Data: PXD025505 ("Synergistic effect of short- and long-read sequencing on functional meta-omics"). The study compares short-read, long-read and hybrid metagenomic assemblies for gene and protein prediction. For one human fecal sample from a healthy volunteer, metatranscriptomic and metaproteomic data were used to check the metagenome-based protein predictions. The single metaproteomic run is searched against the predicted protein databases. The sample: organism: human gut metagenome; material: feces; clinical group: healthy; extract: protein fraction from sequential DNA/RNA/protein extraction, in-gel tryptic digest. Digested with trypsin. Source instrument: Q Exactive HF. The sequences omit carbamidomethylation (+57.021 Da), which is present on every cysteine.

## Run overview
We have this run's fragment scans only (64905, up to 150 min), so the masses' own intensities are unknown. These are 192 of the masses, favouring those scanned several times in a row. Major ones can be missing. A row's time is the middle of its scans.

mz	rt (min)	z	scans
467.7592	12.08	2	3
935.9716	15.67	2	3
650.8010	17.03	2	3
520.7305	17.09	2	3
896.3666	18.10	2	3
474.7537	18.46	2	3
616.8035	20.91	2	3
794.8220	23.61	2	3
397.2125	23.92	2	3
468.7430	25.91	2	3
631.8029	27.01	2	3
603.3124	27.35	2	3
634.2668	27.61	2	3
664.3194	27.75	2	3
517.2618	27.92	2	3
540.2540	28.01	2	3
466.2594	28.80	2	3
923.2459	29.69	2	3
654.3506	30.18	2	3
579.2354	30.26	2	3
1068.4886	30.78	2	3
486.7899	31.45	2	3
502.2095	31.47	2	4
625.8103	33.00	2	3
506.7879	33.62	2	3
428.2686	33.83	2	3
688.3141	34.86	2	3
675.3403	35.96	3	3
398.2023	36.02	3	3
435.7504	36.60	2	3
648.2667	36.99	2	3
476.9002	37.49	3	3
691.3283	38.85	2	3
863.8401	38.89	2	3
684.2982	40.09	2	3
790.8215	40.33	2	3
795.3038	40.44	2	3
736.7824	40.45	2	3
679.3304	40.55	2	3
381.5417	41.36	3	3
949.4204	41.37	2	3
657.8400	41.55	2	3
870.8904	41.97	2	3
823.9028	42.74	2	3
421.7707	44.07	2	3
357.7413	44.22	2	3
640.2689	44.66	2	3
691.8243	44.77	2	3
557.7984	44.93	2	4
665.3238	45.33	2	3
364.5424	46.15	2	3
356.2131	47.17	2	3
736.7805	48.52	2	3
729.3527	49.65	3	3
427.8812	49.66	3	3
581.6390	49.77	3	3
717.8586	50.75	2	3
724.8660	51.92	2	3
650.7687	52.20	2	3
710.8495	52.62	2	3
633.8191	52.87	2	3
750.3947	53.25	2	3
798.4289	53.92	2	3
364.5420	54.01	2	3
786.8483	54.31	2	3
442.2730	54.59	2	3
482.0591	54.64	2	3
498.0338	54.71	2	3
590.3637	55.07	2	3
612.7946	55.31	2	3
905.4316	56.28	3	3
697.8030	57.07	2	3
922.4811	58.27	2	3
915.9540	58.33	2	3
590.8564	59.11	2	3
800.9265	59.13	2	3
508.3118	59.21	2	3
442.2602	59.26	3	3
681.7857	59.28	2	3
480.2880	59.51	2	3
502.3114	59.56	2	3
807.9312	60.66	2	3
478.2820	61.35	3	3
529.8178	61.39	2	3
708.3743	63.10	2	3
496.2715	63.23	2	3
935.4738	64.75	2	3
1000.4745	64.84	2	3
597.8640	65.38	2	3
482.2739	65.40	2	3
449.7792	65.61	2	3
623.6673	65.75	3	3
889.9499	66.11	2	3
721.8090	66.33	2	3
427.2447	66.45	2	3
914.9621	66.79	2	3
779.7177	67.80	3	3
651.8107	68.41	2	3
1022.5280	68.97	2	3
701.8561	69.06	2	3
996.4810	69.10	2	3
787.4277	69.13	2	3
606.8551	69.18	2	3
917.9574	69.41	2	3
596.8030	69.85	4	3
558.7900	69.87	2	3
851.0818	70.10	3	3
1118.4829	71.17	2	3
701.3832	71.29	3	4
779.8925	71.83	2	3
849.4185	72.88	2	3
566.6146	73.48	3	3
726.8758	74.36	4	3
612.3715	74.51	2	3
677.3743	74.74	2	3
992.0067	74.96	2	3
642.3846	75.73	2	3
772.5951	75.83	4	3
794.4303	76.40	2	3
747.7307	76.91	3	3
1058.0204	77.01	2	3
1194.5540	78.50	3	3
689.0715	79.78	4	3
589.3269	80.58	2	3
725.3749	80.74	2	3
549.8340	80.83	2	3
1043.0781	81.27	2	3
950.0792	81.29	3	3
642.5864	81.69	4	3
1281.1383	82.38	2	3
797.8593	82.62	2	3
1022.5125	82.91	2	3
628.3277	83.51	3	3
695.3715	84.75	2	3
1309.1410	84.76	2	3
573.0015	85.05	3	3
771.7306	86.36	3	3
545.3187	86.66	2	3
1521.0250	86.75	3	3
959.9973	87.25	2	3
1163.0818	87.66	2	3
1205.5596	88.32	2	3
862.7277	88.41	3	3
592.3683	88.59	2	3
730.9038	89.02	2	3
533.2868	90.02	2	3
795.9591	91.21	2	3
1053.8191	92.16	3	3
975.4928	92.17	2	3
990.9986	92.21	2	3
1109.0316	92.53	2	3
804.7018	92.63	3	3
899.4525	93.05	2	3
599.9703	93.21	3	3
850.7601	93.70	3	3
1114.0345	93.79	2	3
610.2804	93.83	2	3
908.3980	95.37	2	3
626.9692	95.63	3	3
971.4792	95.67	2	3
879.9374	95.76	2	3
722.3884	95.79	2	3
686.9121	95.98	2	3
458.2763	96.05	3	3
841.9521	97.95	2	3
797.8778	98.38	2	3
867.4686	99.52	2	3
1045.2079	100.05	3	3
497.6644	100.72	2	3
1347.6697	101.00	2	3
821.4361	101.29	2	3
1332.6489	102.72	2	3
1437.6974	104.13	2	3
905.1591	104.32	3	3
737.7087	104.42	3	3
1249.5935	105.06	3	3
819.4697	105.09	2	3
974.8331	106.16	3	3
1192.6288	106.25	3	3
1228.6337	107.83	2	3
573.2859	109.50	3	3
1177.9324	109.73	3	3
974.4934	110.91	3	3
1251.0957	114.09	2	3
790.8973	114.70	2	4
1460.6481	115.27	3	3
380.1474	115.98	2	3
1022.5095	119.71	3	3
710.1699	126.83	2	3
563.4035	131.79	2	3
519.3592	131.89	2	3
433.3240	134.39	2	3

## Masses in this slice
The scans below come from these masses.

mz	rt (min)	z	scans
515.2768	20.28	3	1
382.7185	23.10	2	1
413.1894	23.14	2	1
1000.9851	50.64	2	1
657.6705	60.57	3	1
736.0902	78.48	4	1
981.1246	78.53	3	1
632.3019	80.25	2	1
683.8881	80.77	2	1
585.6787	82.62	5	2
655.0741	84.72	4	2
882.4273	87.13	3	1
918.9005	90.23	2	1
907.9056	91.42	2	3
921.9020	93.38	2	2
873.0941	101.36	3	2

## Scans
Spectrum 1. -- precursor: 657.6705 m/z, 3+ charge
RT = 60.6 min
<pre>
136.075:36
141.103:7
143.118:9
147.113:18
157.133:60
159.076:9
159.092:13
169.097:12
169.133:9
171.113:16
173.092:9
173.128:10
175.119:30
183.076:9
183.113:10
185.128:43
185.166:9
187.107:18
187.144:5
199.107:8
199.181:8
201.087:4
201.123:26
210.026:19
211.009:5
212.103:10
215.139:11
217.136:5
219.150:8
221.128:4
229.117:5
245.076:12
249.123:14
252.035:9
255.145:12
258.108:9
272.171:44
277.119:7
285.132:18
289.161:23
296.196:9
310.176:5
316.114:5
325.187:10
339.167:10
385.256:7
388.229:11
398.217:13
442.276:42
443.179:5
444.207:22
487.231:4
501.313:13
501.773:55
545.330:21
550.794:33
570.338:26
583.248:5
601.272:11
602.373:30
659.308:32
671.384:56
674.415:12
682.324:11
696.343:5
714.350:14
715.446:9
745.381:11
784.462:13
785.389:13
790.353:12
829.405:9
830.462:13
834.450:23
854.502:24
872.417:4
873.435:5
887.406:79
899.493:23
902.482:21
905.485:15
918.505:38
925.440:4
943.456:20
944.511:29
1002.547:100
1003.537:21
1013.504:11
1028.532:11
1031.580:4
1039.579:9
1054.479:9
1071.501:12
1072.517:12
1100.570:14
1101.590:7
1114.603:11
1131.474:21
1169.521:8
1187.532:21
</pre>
Assignments: y1 175.12, a2 221.13, b2 249.12, y2-NH3 255.15, y2 272.17, int. AED 316.11, y3 385.26, y4 442.28, b4 487.23, y5 570.34, b6 601.27, y6 671.38, b7-H2O 696.34, b7 714.35, y7 784.46, b8 785.39, b9 872.42, y8 899.49, b10-H2O 925.44, b10 943.46, y9 1028.53, b11-H2O 1054.48, b11 1072.52, b12-H2O 1169.52, b12 1187.53
Possible peptides:
1. TFHTGGIASAEDITQGLPR: very strong
Apparently also in the isolation window: EAGLNDIVLTGGR [z=2] - b2 201.09, b3 258.11, y3 289.16, y7 715.45, y9 944.51

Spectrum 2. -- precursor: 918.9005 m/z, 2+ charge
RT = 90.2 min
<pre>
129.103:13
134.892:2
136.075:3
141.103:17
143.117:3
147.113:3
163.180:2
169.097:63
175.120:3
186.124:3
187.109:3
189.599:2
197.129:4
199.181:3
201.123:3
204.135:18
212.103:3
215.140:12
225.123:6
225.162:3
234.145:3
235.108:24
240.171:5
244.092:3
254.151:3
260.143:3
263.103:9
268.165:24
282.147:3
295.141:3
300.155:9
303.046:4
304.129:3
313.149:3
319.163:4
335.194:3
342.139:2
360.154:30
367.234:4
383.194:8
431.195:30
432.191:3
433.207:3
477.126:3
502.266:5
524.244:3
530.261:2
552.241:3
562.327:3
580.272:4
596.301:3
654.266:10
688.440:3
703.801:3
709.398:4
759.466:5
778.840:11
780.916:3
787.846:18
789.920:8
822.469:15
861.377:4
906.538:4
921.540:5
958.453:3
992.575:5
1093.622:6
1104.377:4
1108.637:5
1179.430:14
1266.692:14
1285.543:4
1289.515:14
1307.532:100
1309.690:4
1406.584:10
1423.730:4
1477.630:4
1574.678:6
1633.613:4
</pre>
Assignments: y1-H2O 129.10, imm(Y) 136.08, int. PA-CO 141.10, y1 147.11, int. PA 169.10, y2-H2O 186.12, y2-NH3 187.11, int. VP 197.13, y2 204.14, a2 235.11, b2 263.10, int. PAV 268.17, y3 319.16, b3-H2O 342.14, b3 360.15, b4 431.20, y4 433.21, a5 502.27, b5 530.26, y5 580.27, y11 2+ 654.27, y12 2+ 703.80, y14-H2O 2+ 778.84, y14 2+ 787.85, y15 2+ 861.38, y11-H2O 1289.52, y11 1307.53, y12 1406.58, y13 1477.63, y14 1574.68
Possible peptides:
1. DFPAVPYSGWDFNDGK and a sodium ion in place of a proton (+21.982 Da), position not fixed by the fragments: strong

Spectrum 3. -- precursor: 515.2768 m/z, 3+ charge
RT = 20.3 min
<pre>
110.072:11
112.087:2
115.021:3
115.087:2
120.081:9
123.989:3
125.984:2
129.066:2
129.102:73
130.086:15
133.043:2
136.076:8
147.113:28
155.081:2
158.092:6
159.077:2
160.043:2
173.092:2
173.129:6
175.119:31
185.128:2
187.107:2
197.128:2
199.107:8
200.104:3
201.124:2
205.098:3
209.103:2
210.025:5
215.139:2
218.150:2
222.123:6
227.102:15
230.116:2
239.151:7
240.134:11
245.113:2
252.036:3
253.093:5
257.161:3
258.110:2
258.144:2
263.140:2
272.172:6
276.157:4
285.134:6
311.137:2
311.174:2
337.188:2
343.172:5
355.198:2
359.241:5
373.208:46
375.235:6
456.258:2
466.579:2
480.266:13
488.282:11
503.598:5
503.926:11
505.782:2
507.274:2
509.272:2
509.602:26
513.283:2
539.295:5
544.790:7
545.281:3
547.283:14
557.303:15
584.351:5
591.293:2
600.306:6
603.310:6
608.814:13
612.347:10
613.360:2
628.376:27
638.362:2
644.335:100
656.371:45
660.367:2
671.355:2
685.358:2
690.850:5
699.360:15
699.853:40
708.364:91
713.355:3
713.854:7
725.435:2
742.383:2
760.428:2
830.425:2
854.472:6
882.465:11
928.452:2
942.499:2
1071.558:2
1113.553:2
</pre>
Assignments: imm(R-NH3) 112.09, b2-H2O 2+ 120.08, y1-NH3 158.09, int. SI-CO 173.13, y1 175.12, int. AL 185.13, int. QA 200.10, int. SI 201.12, int. QE-CO 230.12, b2-H2O 239.15, b2-NH3 240.13, b2 257.16, int. QE 258.11, b3-NH3 311.17, y3 359.24, b4 456.26, y8 2+ 480.27, y4 488.28, prec-H2O 3+ 509.27, prec-NH3 3+ 509.60, y9 2+ 544.79, y10-NH3 2+ 600.31, y5 603.31, y10 2+ 608.81, y11 2+ 644.34, b12 2+ 685.36, y12-H2O 2+ 699.36, y12-NH3 2+ 699.85, y12 2+ 708.36, y6-NH3 742.38, y8-NH3 942.50, y9-NH3 1071.56
Possible peptides:
1. KQAQESIRDEALR: very strong

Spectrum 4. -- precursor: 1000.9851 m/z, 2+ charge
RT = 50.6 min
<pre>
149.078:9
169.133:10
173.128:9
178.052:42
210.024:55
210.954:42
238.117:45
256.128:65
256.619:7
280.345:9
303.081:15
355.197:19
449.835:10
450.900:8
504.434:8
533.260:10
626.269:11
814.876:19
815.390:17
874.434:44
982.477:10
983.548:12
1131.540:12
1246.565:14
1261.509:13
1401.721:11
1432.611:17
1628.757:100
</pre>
Assignments: b3-H2O 256.13, b4-H2O 355.20, y4 533.26, int. PVGEDQ 626.27, y14 2+ 814.88, y7 874.43, y9 1131.54, y10 1246.57, y12 1432.61, y14 1628.76
Possible peptides:
1. ATTVPVGEDQEPMIEQTR: strong

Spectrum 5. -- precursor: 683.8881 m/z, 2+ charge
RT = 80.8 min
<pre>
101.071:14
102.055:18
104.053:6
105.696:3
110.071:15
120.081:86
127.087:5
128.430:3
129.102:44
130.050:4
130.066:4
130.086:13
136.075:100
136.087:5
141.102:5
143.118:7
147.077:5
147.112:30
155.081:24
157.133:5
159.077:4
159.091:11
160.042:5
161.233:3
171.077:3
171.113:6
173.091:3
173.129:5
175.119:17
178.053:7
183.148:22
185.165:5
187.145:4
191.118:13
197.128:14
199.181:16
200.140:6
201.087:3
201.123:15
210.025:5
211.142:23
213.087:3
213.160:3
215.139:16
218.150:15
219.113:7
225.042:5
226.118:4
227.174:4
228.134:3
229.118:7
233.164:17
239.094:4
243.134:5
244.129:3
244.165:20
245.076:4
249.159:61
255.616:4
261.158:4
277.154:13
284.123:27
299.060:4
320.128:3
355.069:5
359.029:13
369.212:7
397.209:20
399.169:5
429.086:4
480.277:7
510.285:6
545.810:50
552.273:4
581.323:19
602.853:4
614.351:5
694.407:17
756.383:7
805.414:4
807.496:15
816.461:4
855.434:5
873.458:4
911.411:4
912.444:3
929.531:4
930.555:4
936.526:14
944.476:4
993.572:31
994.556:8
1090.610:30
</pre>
Assignments: imm(E) 102.06, y1-H2O 129.10, y1-NH3 130.09, imm(Y) 136.08, y1 147.11, y2-H2O 200.14, y2-NH3 201.12, y2 218.15, a2 249.16, b2 277.15, int. PGE 284.12, int. LPGE 397.21, y4 480.28, y10 2+ 545.81, y5 581.32, y6 694.41, y7 807.50, y8 936.53, y9 993.57, y10 1090.61
Possible peptides:
1. YLPGELLTYVAK: very strong

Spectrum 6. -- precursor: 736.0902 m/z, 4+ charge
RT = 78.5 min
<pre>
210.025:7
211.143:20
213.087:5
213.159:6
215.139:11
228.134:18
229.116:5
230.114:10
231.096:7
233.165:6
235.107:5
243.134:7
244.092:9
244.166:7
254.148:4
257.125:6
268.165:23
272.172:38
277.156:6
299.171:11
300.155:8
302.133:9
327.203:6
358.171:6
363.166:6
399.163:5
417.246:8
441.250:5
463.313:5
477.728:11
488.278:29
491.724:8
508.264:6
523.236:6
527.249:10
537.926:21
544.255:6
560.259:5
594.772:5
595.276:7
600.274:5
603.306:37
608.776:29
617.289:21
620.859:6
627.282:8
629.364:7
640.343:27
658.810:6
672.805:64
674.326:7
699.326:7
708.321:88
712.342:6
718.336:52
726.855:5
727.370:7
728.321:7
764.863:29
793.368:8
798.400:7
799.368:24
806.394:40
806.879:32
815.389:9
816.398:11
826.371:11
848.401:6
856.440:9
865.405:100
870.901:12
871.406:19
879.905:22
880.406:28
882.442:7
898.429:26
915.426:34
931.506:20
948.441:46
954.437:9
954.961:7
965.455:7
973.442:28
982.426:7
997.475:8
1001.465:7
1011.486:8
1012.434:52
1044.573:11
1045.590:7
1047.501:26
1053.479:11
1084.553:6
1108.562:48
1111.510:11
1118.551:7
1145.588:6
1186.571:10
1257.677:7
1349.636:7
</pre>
Assignments: int. TE-H2O 213.09, int. LT 215.14, int. GVA 228.13, b2 229.12, int. TE 231.10, int. AY 235.11, int. IE 243.13, int. EAV 300.16, int. TEA 302.13, int. AYQ 363.17, y3 417.25, y4 488.28, b9 2+ 491.72, b10 2+ 527.25, b5 560.26, y5 603.31, b11 2+ 608.78, b12 2+ 672.81, b13-H2O 2+ 699.33, b13 2+ 708.32, y6 718.34, b14 2+ 764.86, b15-H2O 2+ 806.39, b15-NH3 2+ 806.88, b15 2+ 815.39, b7 826.37, y7 865.41, b16-H2O 2+ 870.90, b16-NH3 2+ 871.41, b16 2+ 879.91, b16 2+ isotope 880.41, b17 2+ 915.43, y8-CH4SO 948.44, y8 1012.43, y9-CH4SO 1047.50, b10 1053.48, y9 1111.51
Possible peptides:
1. IDHGHHEGVAYQALTEAVM(+15.99)FDDAIER via the M+1 peak: very strong

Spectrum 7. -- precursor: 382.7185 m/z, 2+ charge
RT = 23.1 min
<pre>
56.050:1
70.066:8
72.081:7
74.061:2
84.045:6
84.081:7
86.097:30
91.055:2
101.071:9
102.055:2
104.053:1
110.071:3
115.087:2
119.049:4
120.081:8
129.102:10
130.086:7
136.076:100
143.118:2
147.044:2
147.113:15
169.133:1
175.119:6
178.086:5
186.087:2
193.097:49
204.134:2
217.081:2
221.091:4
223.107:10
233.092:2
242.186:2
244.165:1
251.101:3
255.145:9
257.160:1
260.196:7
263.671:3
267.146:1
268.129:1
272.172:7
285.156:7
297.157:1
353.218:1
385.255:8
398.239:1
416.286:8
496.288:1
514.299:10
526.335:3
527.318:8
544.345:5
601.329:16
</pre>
Assignments: imm(V) 72.08, imm(Q-NH3) 84.05, imm(K-NH3) 84.08, imm(L/I) 86.10, imm(Q) 101.07, y1-H2O 129.10, y1-NH3 130.09, imm(Y) 136.08, y1 147.11, int. QG 186.09, a2 193.10, b2 221.09, y2-H2O 242.19, y2 260.20, int. QGV 285.16, int. QGVI 398.24, y4 416.29, y5-NH3 527.32, y5 544.35
Possible peptides:
1. GYQGVIK: weak

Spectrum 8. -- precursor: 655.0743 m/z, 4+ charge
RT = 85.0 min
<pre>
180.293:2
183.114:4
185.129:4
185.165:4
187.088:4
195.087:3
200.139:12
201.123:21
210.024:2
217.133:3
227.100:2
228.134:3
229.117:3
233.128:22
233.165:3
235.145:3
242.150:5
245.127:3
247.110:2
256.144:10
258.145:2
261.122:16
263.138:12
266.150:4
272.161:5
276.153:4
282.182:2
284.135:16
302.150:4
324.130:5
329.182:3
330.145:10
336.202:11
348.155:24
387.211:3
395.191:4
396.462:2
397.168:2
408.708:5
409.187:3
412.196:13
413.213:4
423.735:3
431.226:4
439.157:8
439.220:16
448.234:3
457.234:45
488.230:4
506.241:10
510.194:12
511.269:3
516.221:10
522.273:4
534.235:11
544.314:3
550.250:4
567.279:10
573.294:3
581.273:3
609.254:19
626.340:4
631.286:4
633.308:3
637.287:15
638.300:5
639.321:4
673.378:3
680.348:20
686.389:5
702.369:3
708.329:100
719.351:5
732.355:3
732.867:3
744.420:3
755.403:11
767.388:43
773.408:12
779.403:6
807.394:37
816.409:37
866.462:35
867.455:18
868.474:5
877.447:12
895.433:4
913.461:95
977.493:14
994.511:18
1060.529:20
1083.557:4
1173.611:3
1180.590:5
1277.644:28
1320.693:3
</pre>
Assignments: y2-H2O 258.15, y2 276.15, y4 2+ 284.14, int. HGE 324.13, int. SLQ 329.18, int. PYS-H2O 330.15, b3 336.20, int. PYS 348.16, b8-H2O 2+ 395.19, int. PWQ 412.20, int. AVPY 431.23, int. HGED 439.16, y3 439.22, b5 522.27, int. PYSW 534.24, y4-NH3 550.25, y4 567.28, int. PYSWP 631.29, b6 637.29, y10 2+ 639.32, y5 680.35, b7 708.33, b13 2+ 719.35, y11 2+ 732.36, y6 767.39, a8 779.40, b8 807.39, y7 866.46, y8-NH3 977.49, y8 994.51, y9 1180.59, y10 1277.64
Possible peptides:
1. VVHGEDAVPYSWPWQVSLQYEK: very strong

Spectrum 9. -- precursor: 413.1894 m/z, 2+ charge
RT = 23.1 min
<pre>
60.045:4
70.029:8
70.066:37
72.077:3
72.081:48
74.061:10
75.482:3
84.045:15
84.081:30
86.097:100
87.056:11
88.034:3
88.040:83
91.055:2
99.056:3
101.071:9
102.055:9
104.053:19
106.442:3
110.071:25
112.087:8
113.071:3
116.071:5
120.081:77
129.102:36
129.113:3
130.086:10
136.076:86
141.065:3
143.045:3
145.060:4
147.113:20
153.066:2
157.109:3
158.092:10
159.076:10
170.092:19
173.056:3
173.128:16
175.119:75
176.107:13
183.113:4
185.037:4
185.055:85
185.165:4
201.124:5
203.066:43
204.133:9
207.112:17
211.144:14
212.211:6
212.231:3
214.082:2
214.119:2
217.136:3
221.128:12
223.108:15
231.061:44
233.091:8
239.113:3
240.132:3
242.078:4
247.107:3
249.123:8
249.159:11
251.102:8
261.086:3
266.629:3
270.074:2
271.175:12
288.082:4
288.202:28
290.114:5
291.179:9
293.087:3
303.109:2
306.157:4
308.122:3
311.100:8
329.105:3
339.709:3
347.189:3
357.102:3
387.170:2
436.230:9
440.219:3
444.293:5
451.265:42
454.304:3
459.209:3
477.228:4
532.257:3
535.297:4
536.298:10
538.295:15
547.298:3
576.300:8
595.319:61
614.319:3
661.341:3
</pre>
Assignments: imm(S) 60.05, imm(L/I) 86.10, a1 88.04, imm(R-NH3) 112.09, imm(R) 129.11, imm(Y) 136.08, int. GS 145.06, y1-H2O 157.11, y1-NH3 158.09, int. DG 173.06, y1 175.12, a2 203.07, int. SY-CO 223.11, b2 231.06, int. SY-H2O 233.09, int. SY 251.10, b3-H2O 270.07, y2-NH3 271.18, b3 288.08, y2 288.20, int. GSY-H2O 290.11, int. GSY 308.12, b4-H2O 357.10, y3 451.27, y4 538.30, y5 595.32
Possible peptides:
1. DDGSYIR: very strong

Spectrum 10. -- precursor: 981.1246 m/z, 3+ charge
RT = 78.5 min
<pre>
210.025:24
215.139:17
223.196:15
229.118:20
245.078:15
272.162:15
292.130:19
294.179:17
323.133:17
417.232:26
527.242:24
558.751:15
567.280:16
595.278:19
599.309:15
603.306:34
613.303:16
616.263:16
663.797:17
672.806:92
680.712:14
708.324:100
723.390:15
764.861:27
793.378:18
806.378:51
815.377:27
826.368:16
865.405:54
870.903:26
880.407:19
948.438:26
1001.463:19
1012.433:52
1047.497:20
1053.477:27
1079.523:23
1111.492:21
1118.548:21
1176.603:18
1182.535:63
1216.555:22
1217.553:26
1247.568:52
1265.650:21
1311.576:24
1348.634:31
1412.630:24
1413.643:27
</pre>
Assignments: int. LT 215.14, b2 229.12, b10 2+ 527.24, y5 603.31, b12-H2O 2+ 663.80, b12 2+ 672.81, b13 2+ 708.32, b14 2+ 764.86, b15-H2O 2+ 806.38, b15 2+ 815.38, b7 826.37, y7 865.41, b16-H2O 2+ 870.90, y8-CH4SO 948.44, y8 1012.43, y9-CH4SO 1047.50, b10 1053.48, y9 1111.49, y10 1182.54, b11 1216.56, b11 isotope 1217.55, y11 1311.58, y12-CH4SO 1348.63, y12 1412.63, y12 isotope 1413.64
Possible peptides:
1. IDHGHHEGVAYQALTEAVM(+15.99)FDDAIER via the M+1 peak: very strong

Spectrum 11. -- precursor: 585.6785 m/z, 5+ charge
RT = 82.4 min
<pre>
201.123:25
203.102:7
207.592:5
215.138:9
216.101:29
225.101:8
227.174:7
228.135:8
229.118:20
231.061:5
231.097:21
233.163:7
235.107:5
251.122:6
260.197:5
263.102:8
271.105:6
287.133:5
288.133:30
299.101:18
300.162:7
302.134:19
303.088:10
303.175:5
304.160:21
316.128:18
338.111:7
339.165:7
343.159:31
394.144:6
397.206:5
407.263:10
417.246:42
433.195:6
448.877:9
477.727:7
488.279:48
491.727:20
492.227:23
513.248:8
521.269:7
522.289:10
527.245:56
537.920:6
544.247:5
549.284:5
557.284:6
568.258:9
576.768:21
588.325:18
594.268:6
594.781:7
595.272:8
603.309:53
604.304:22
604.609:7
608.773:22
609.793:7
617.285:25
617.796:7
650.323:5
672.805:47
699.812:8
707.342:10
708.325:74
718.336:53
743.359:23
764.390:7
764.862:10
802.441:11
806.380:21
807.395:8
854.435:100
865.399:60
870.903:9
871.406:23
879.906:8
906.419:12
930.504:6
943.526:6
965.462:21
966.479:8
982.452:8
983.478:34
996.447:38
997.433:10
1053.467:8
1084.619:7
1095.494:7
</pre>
Assignments: a2 201.12, b4-H2O 2+ 203.10, int. LT 215.14, int. GVA 228.14, b2 229.12, int. DD 231.06, int. TE 231.10, int. AY 235.11, int. FD 263.10, y2-NH3 287.13, int. TEA 302.13, y2 304.16, int. MFD 394.14, y3 417.25, b8-H2O 2+ 433.20, b12 3+ 448.88, y4 488.28, b9 2+ 491.73, b9 2+ isotope 492.23, b10 2+ 527.25, y5 603.31, b11 2+ 608.77, b12 2+ 672.81, b13-NH3 2+ 699.81, b13 2+ 708.33, y6 718.34, b14 2+ 764.86, b15-H2O 2+ 806.38, y7 865.40, b16-H2O 2+ 870.90, b16-NH3 2+ 871.41, b16 2+ 879.91, b17-H2O 2+ 906.42, b9 982.45, y8 996.45, b10 1053.47, y9 1095.49
Possible peptides:
1. IDHGHHEGVAYQALTEAVMFDDAIER: very strong

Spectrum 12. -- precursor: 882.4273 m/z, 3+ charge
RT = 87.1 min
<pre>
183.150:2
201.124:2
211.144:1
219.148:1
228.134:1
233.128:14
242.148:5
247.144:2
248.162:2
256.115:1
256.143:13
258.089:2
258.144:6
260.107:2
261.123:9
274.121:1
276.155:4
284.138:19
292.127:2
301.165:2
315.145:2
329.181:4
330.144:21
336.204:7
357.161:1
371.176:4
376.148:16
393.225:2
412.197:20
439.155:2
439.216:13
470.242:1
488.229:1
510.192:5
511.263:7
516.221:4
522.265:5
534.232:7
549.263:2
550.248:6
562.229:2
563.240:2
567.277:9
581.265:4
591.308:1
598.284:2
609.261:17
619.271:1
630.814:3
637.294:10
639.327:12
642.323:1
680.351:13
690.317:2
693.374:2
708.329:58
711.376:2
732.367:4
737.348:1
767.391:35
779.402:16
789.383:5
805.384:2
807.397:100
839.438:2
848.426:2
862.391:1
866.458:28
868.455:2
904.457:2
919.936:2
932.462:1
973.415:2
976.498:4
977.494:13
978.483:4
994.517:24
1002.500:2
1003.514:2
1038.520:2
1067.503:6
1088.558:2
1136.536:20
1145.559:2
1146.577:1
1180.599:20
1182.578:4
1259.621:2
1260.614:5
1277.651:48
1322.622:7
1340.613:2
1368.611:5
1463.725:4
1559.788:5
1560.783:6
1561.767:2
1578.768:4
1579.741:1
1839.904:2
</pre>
Against scan 8, the neutral mass is about 27.99 Da heavier. The peaks in common include that scan's y5, y6, y7, y8, y9, y10, y10 2+ and y11 2+.
Assignments: int. SL 201.12, int. QV 228.13, int. PY-CO 233.13, int. LQ 242.15, y2-H2O 258.14, int. PY 261.12, y2 276.16, y4 2+ 284.14, int. QY 292.13, int. WQ 315.15, int. SLQ 329.18, b3 336.20, int. PYS(+27.99) 376.15, b4 393.23, int. PWQ 412.20, int. HGED 439.16, y3 439.22, int. PWQV 511.26, b5 522.27, y4-H2O 549.26, y4-NH3 550.25, int. PYS(+27.99)W 562.23, y4 567.28, b6-H2O 619.27, y10-NH3 2+ 630.81, b6 637.29, y10 2+ 639.33, y5 680.35, b7-H2O 690.32, b7 708.33, int. PWQVSL 711.38, y11 2+ 732.37, y6 767.39, a8 779.40, b8-H2O 789.38, b8 807.40, y7 866.46, b9 904.46, y14 2+ 919.94, y8-H2O 976.50, y8-NH3 977.49, y8 994.52, b10 1067.50, y9 1180.60, y10-H2O 1259.62, y10-NH3 1260.61, y10 1277.65, b12 1368.61, y11 1463.73, y12 1578.77
Possible peptides:
1. VVHGEDAVPYS(+27.99)WPWQVSLQYEK: strong

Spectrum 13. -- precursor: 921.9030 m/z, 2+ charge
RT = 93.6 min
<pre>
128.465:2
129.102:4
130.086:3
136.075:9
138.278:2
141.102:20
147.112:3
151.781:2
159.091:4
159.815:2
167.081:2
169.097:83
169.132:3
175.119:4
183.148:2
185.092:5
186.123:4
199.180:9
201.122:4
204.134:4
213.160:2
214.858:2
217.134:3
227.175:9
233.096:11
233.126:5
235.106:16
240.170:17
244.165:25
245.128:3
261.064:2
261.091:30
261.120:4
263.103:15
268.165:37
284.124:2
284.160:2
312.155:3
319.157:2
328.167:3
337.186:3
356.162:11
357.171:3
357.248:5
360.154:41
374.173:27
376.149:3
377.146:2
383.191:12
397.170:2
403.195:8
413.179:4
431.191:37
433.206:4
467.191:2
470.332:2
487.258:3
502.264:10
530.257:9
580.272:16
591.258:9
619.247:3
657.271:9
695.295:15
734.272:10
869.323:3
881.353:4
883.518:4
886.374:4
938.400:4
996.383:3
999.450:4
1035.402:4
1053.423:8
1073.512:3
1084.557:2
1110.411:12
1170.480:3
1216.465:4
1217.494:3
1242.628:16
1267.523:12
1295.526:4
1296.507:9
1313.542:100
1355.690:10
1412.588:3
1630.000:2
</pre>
Against scan 2, this peptide measures about 6.01 Da heavier. The peaks in common include that scan's b3, b4, b5, y1, y2, y3, y4 and y5. Shifted by that mass, divided by the ion's charge: scan 2's y11 to 1313.54, y11 2+ to 657.27, y12 to 1412.59.
Assignments: y1-H2O 129.10, y1-NH3 130.09, imm(Y) 136.08, y1 147.11, imm(W) 159.09, y2-H2O 186.12, y2 204.13, a2 235.11, b2 263.10, int. PAV 268.17, y3 319.16, b3 360.15, int. PYS(+27.99) 376.15, int. DFN 377.15, a4 403.20, b4-H2O 413.18, b4 431.19, y4 433.21, a5 502.26, b5 530.26, y5 580.27, int. PYS(+27.99)GW 619.25, y11 2+ 657.27, y6 695.30, int. PYS(+27.99)GWD 734.27, y8 938.40, y9-H2O 1035.40, y9 1053.42, y11-H2O 1295.53, y11-NH3 1296.51, y11 1313.54, y12 1412.59
Possible peptides:
1. DFPAVPYS(+27.99)GWDFNDGK: strong

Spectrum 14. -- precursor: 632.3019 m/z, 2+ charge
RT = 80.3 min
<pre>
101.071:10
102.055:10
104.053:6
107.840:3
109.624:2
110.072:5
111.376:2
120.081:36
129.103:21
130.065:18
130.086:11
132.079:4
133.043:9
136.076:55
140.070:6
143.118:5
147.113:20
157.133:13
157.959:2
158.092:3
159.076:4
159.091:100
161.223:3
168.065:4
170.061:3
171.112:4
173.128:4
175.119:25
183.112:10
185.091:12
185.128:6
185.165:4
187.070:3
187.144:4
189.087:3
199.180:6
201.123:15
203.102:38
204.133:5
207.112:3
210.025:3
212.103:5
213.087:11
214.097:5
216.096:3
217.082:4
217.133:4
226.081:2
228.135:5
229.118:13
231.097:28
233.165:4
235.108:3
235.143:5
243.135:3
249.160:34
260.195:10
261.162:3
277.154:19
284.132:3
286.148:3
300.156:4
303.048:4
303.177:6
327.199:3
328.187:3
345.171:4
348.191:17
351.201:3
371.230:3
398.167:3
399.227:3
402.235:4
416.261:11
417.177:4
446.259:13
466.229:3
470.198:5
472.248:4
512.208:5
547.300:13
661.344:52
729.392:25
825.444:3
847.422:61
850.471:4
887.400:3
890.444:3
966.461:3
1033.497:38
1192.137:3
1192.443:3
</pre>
Assignments: imm(Q) 101.07, imm(E) 102.06, imm(M) 104.05, y1-NH3 158.09, imm(W) 159.09, y1 175.12, a2 203.10, b2-H2O 213.09, b2 231.10, y2-NH3 286.15, y2 303.18, y3 416.26, b3 417.18, y4 547.30, y5 661.34, y6 847.42, y7 1033.50
Possible peptides:
1. TEWWNMLQR: very strong

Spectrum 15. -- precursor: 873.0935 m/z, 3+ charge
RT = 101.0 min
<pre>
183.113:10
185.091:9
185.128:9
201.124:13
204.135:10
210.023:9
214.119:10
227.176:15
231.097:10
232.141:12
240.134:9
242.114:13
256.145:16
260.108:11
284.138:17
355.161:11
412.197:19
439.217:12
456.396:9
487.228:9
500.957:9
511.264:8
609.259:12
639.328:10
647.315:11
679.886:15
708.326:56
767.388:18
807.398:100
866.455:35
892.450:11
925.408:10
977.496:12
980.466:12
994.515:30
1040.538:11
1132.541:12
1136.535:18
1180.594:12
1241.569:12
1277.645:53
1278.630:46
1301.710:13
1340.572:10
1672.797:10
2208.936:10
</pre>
The same neutral mass as scan 8, in a different charge state, but 16 min later. Recurring here: scan 8's y3, y4 2+, y6, y7, y8, y9, y10 and y10 2+.
Assignments: int. SL-H2O 183.11, int. SL 201.12, y4 2+ 284.14, int. PWQ 412.20, y3 439.22, int. PWQV 511.26, y10 2+ 639.33, b7 708.33, y6 767.39, b8 807.40, y7 866.46, y8-NH3 977.50, y8 994.52, y19-H2O 2+ 1132.54, b11-H2O 1136.54, y9 1180.59, y10 1277.65
Possible peptides:
1. VVHGEDAVPYSWPWQVSLQYEK: strong

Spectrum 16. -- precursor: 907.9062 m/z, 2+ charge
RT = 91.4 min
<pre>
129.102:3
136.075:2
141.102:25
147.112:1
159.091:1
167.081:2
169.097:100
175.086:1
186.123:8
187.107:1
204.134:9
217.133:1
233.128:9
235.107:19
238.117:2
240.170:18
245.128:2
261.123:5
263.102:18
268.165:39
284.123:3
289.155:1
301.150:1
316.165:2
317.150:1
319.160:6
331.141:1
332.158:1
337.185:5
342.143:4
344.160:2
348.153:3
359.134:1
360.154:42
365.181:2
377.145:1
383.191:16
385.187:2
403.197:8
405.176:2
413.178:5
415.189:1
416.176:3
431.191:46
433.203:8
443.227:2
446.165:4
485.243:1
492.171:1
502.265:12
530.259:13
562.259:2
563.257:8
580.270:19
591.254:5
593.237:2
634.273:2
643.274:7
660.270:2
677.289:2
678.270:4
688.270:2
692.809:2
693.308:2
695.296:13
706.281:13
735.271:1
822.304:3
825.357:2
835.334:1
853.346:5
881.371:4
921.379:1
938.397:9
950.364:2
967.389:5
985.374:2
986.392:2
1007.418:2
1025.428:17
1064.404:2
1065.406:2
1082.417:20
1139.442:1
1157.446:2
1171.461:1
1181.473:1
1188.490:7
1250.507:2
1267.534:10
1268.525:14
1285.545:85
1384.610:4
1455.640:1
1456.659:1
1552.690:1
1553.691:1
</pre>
Against scan 2, this peptide measures about 21.99 Da lighter. Recurring here: that scan's b3, b4, b5, y1, y2, y3, y4 and y5. Shifted by that mass, divided by the ion's charge: scan 2's y11 to 1285.55, y11 2+ to 643.27, y12 to 1384.61, y12 2+ to 692.81, y13 to 1455.64.
Assignments: y1-H2O 129.10, imm(Y) 136.08, int. PA-CO 141.10, y1 147.11, imm(W) 159.09, int. PA 169.10, y2-H2O 186.12, y2-NH3 187.11, y2 204.13, int. FP-CO 217.13, int. PY-CO 233.13, a2 235.11, int. FP 245.13, int. PY 261.12, b2 263.10, int. PAV 268.17, y3-H2O 301.15, int. FPA 316.17, y3 319.16, int. SGW 331.14, a3 332.16, b3-H2O 342.14, int. PYS 348.15, int. GWD 359.13, b3 360.15, int. DFN 377.15, a4 403.20, int. PYSG 405.18, b4-H2O 413.18, y4-H2O 415.19, y4-NH3 416.18, b4 431.19, y4 433.20, int. SGWD 446.17, int. DFND 492.17, a5 502.27, b5 530.26, y5-H2O 562.26, y5 580.27, int. PYSGW 591.25, y11-H2O 2+ 634.27, y11 2+ 643.27, y6-H2O 677.29, y6-NH3 678.27, y12 2+ 692.81, y12 2+ isotope 693.31, y6 695.30, int. PYSGWD 706.28, y7 881.37, y8-NH3 921.38, y8 938.40, y9-H2O 1007.42, y9 1025.43, y10-NH3 1171.46, y10 1188.49, y11-H2O 1267.53, y11-NH3 1268.53, y11 1285.55, y12 1384.61, y13 1455.64, y14 1552.69, y14 isotope 1553.69
Possible peptides:
1. DFPAVPYSGWDFNDGK: very strong

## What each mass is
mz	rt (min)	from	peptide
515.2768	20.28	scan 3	KQAQESIRDEALR
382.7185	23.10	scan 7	GYQGVIK (uncertain)
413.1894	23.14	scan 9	DDGSYIR
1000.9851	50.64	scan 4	ATTVPVGEDQEPMIEQTR
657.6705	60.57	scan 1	TFHTGGIASAEDITQGLPR
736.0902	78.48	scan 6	IDHGHHEGVAYQALTEAVM(+15.99)FDDAIER via the M+1 peak
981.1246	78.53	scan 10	IDHGHHEGVAYQALTEAVM(+15.99)FDDAIER via the M+1 peak
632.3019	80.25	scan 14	TEWWNMLQR
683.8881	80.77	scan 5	YLPGELLTYVAK
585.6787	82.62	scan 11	IDHGHHEGVAYQALTEAVMFDDAIER
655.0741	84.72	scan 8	VVHGEDAVPYSWPWQVSLQYEK
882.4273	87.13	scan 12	VVHGEDAVPYS(+27.99)WPWQVSLQYEK
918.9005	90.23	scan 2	DFPAVPYSGWDFNDGK with a sodium ion in place of a proton (+21.982 Da); the site is not settled
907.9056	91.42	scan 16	DFPAVPYSGWDFNDGK
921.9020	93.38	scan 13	DFPAVPYS(+27.99)GWDFNDGK
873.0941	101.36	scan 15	VVHGEDAVPYSWPWQVSLQYEK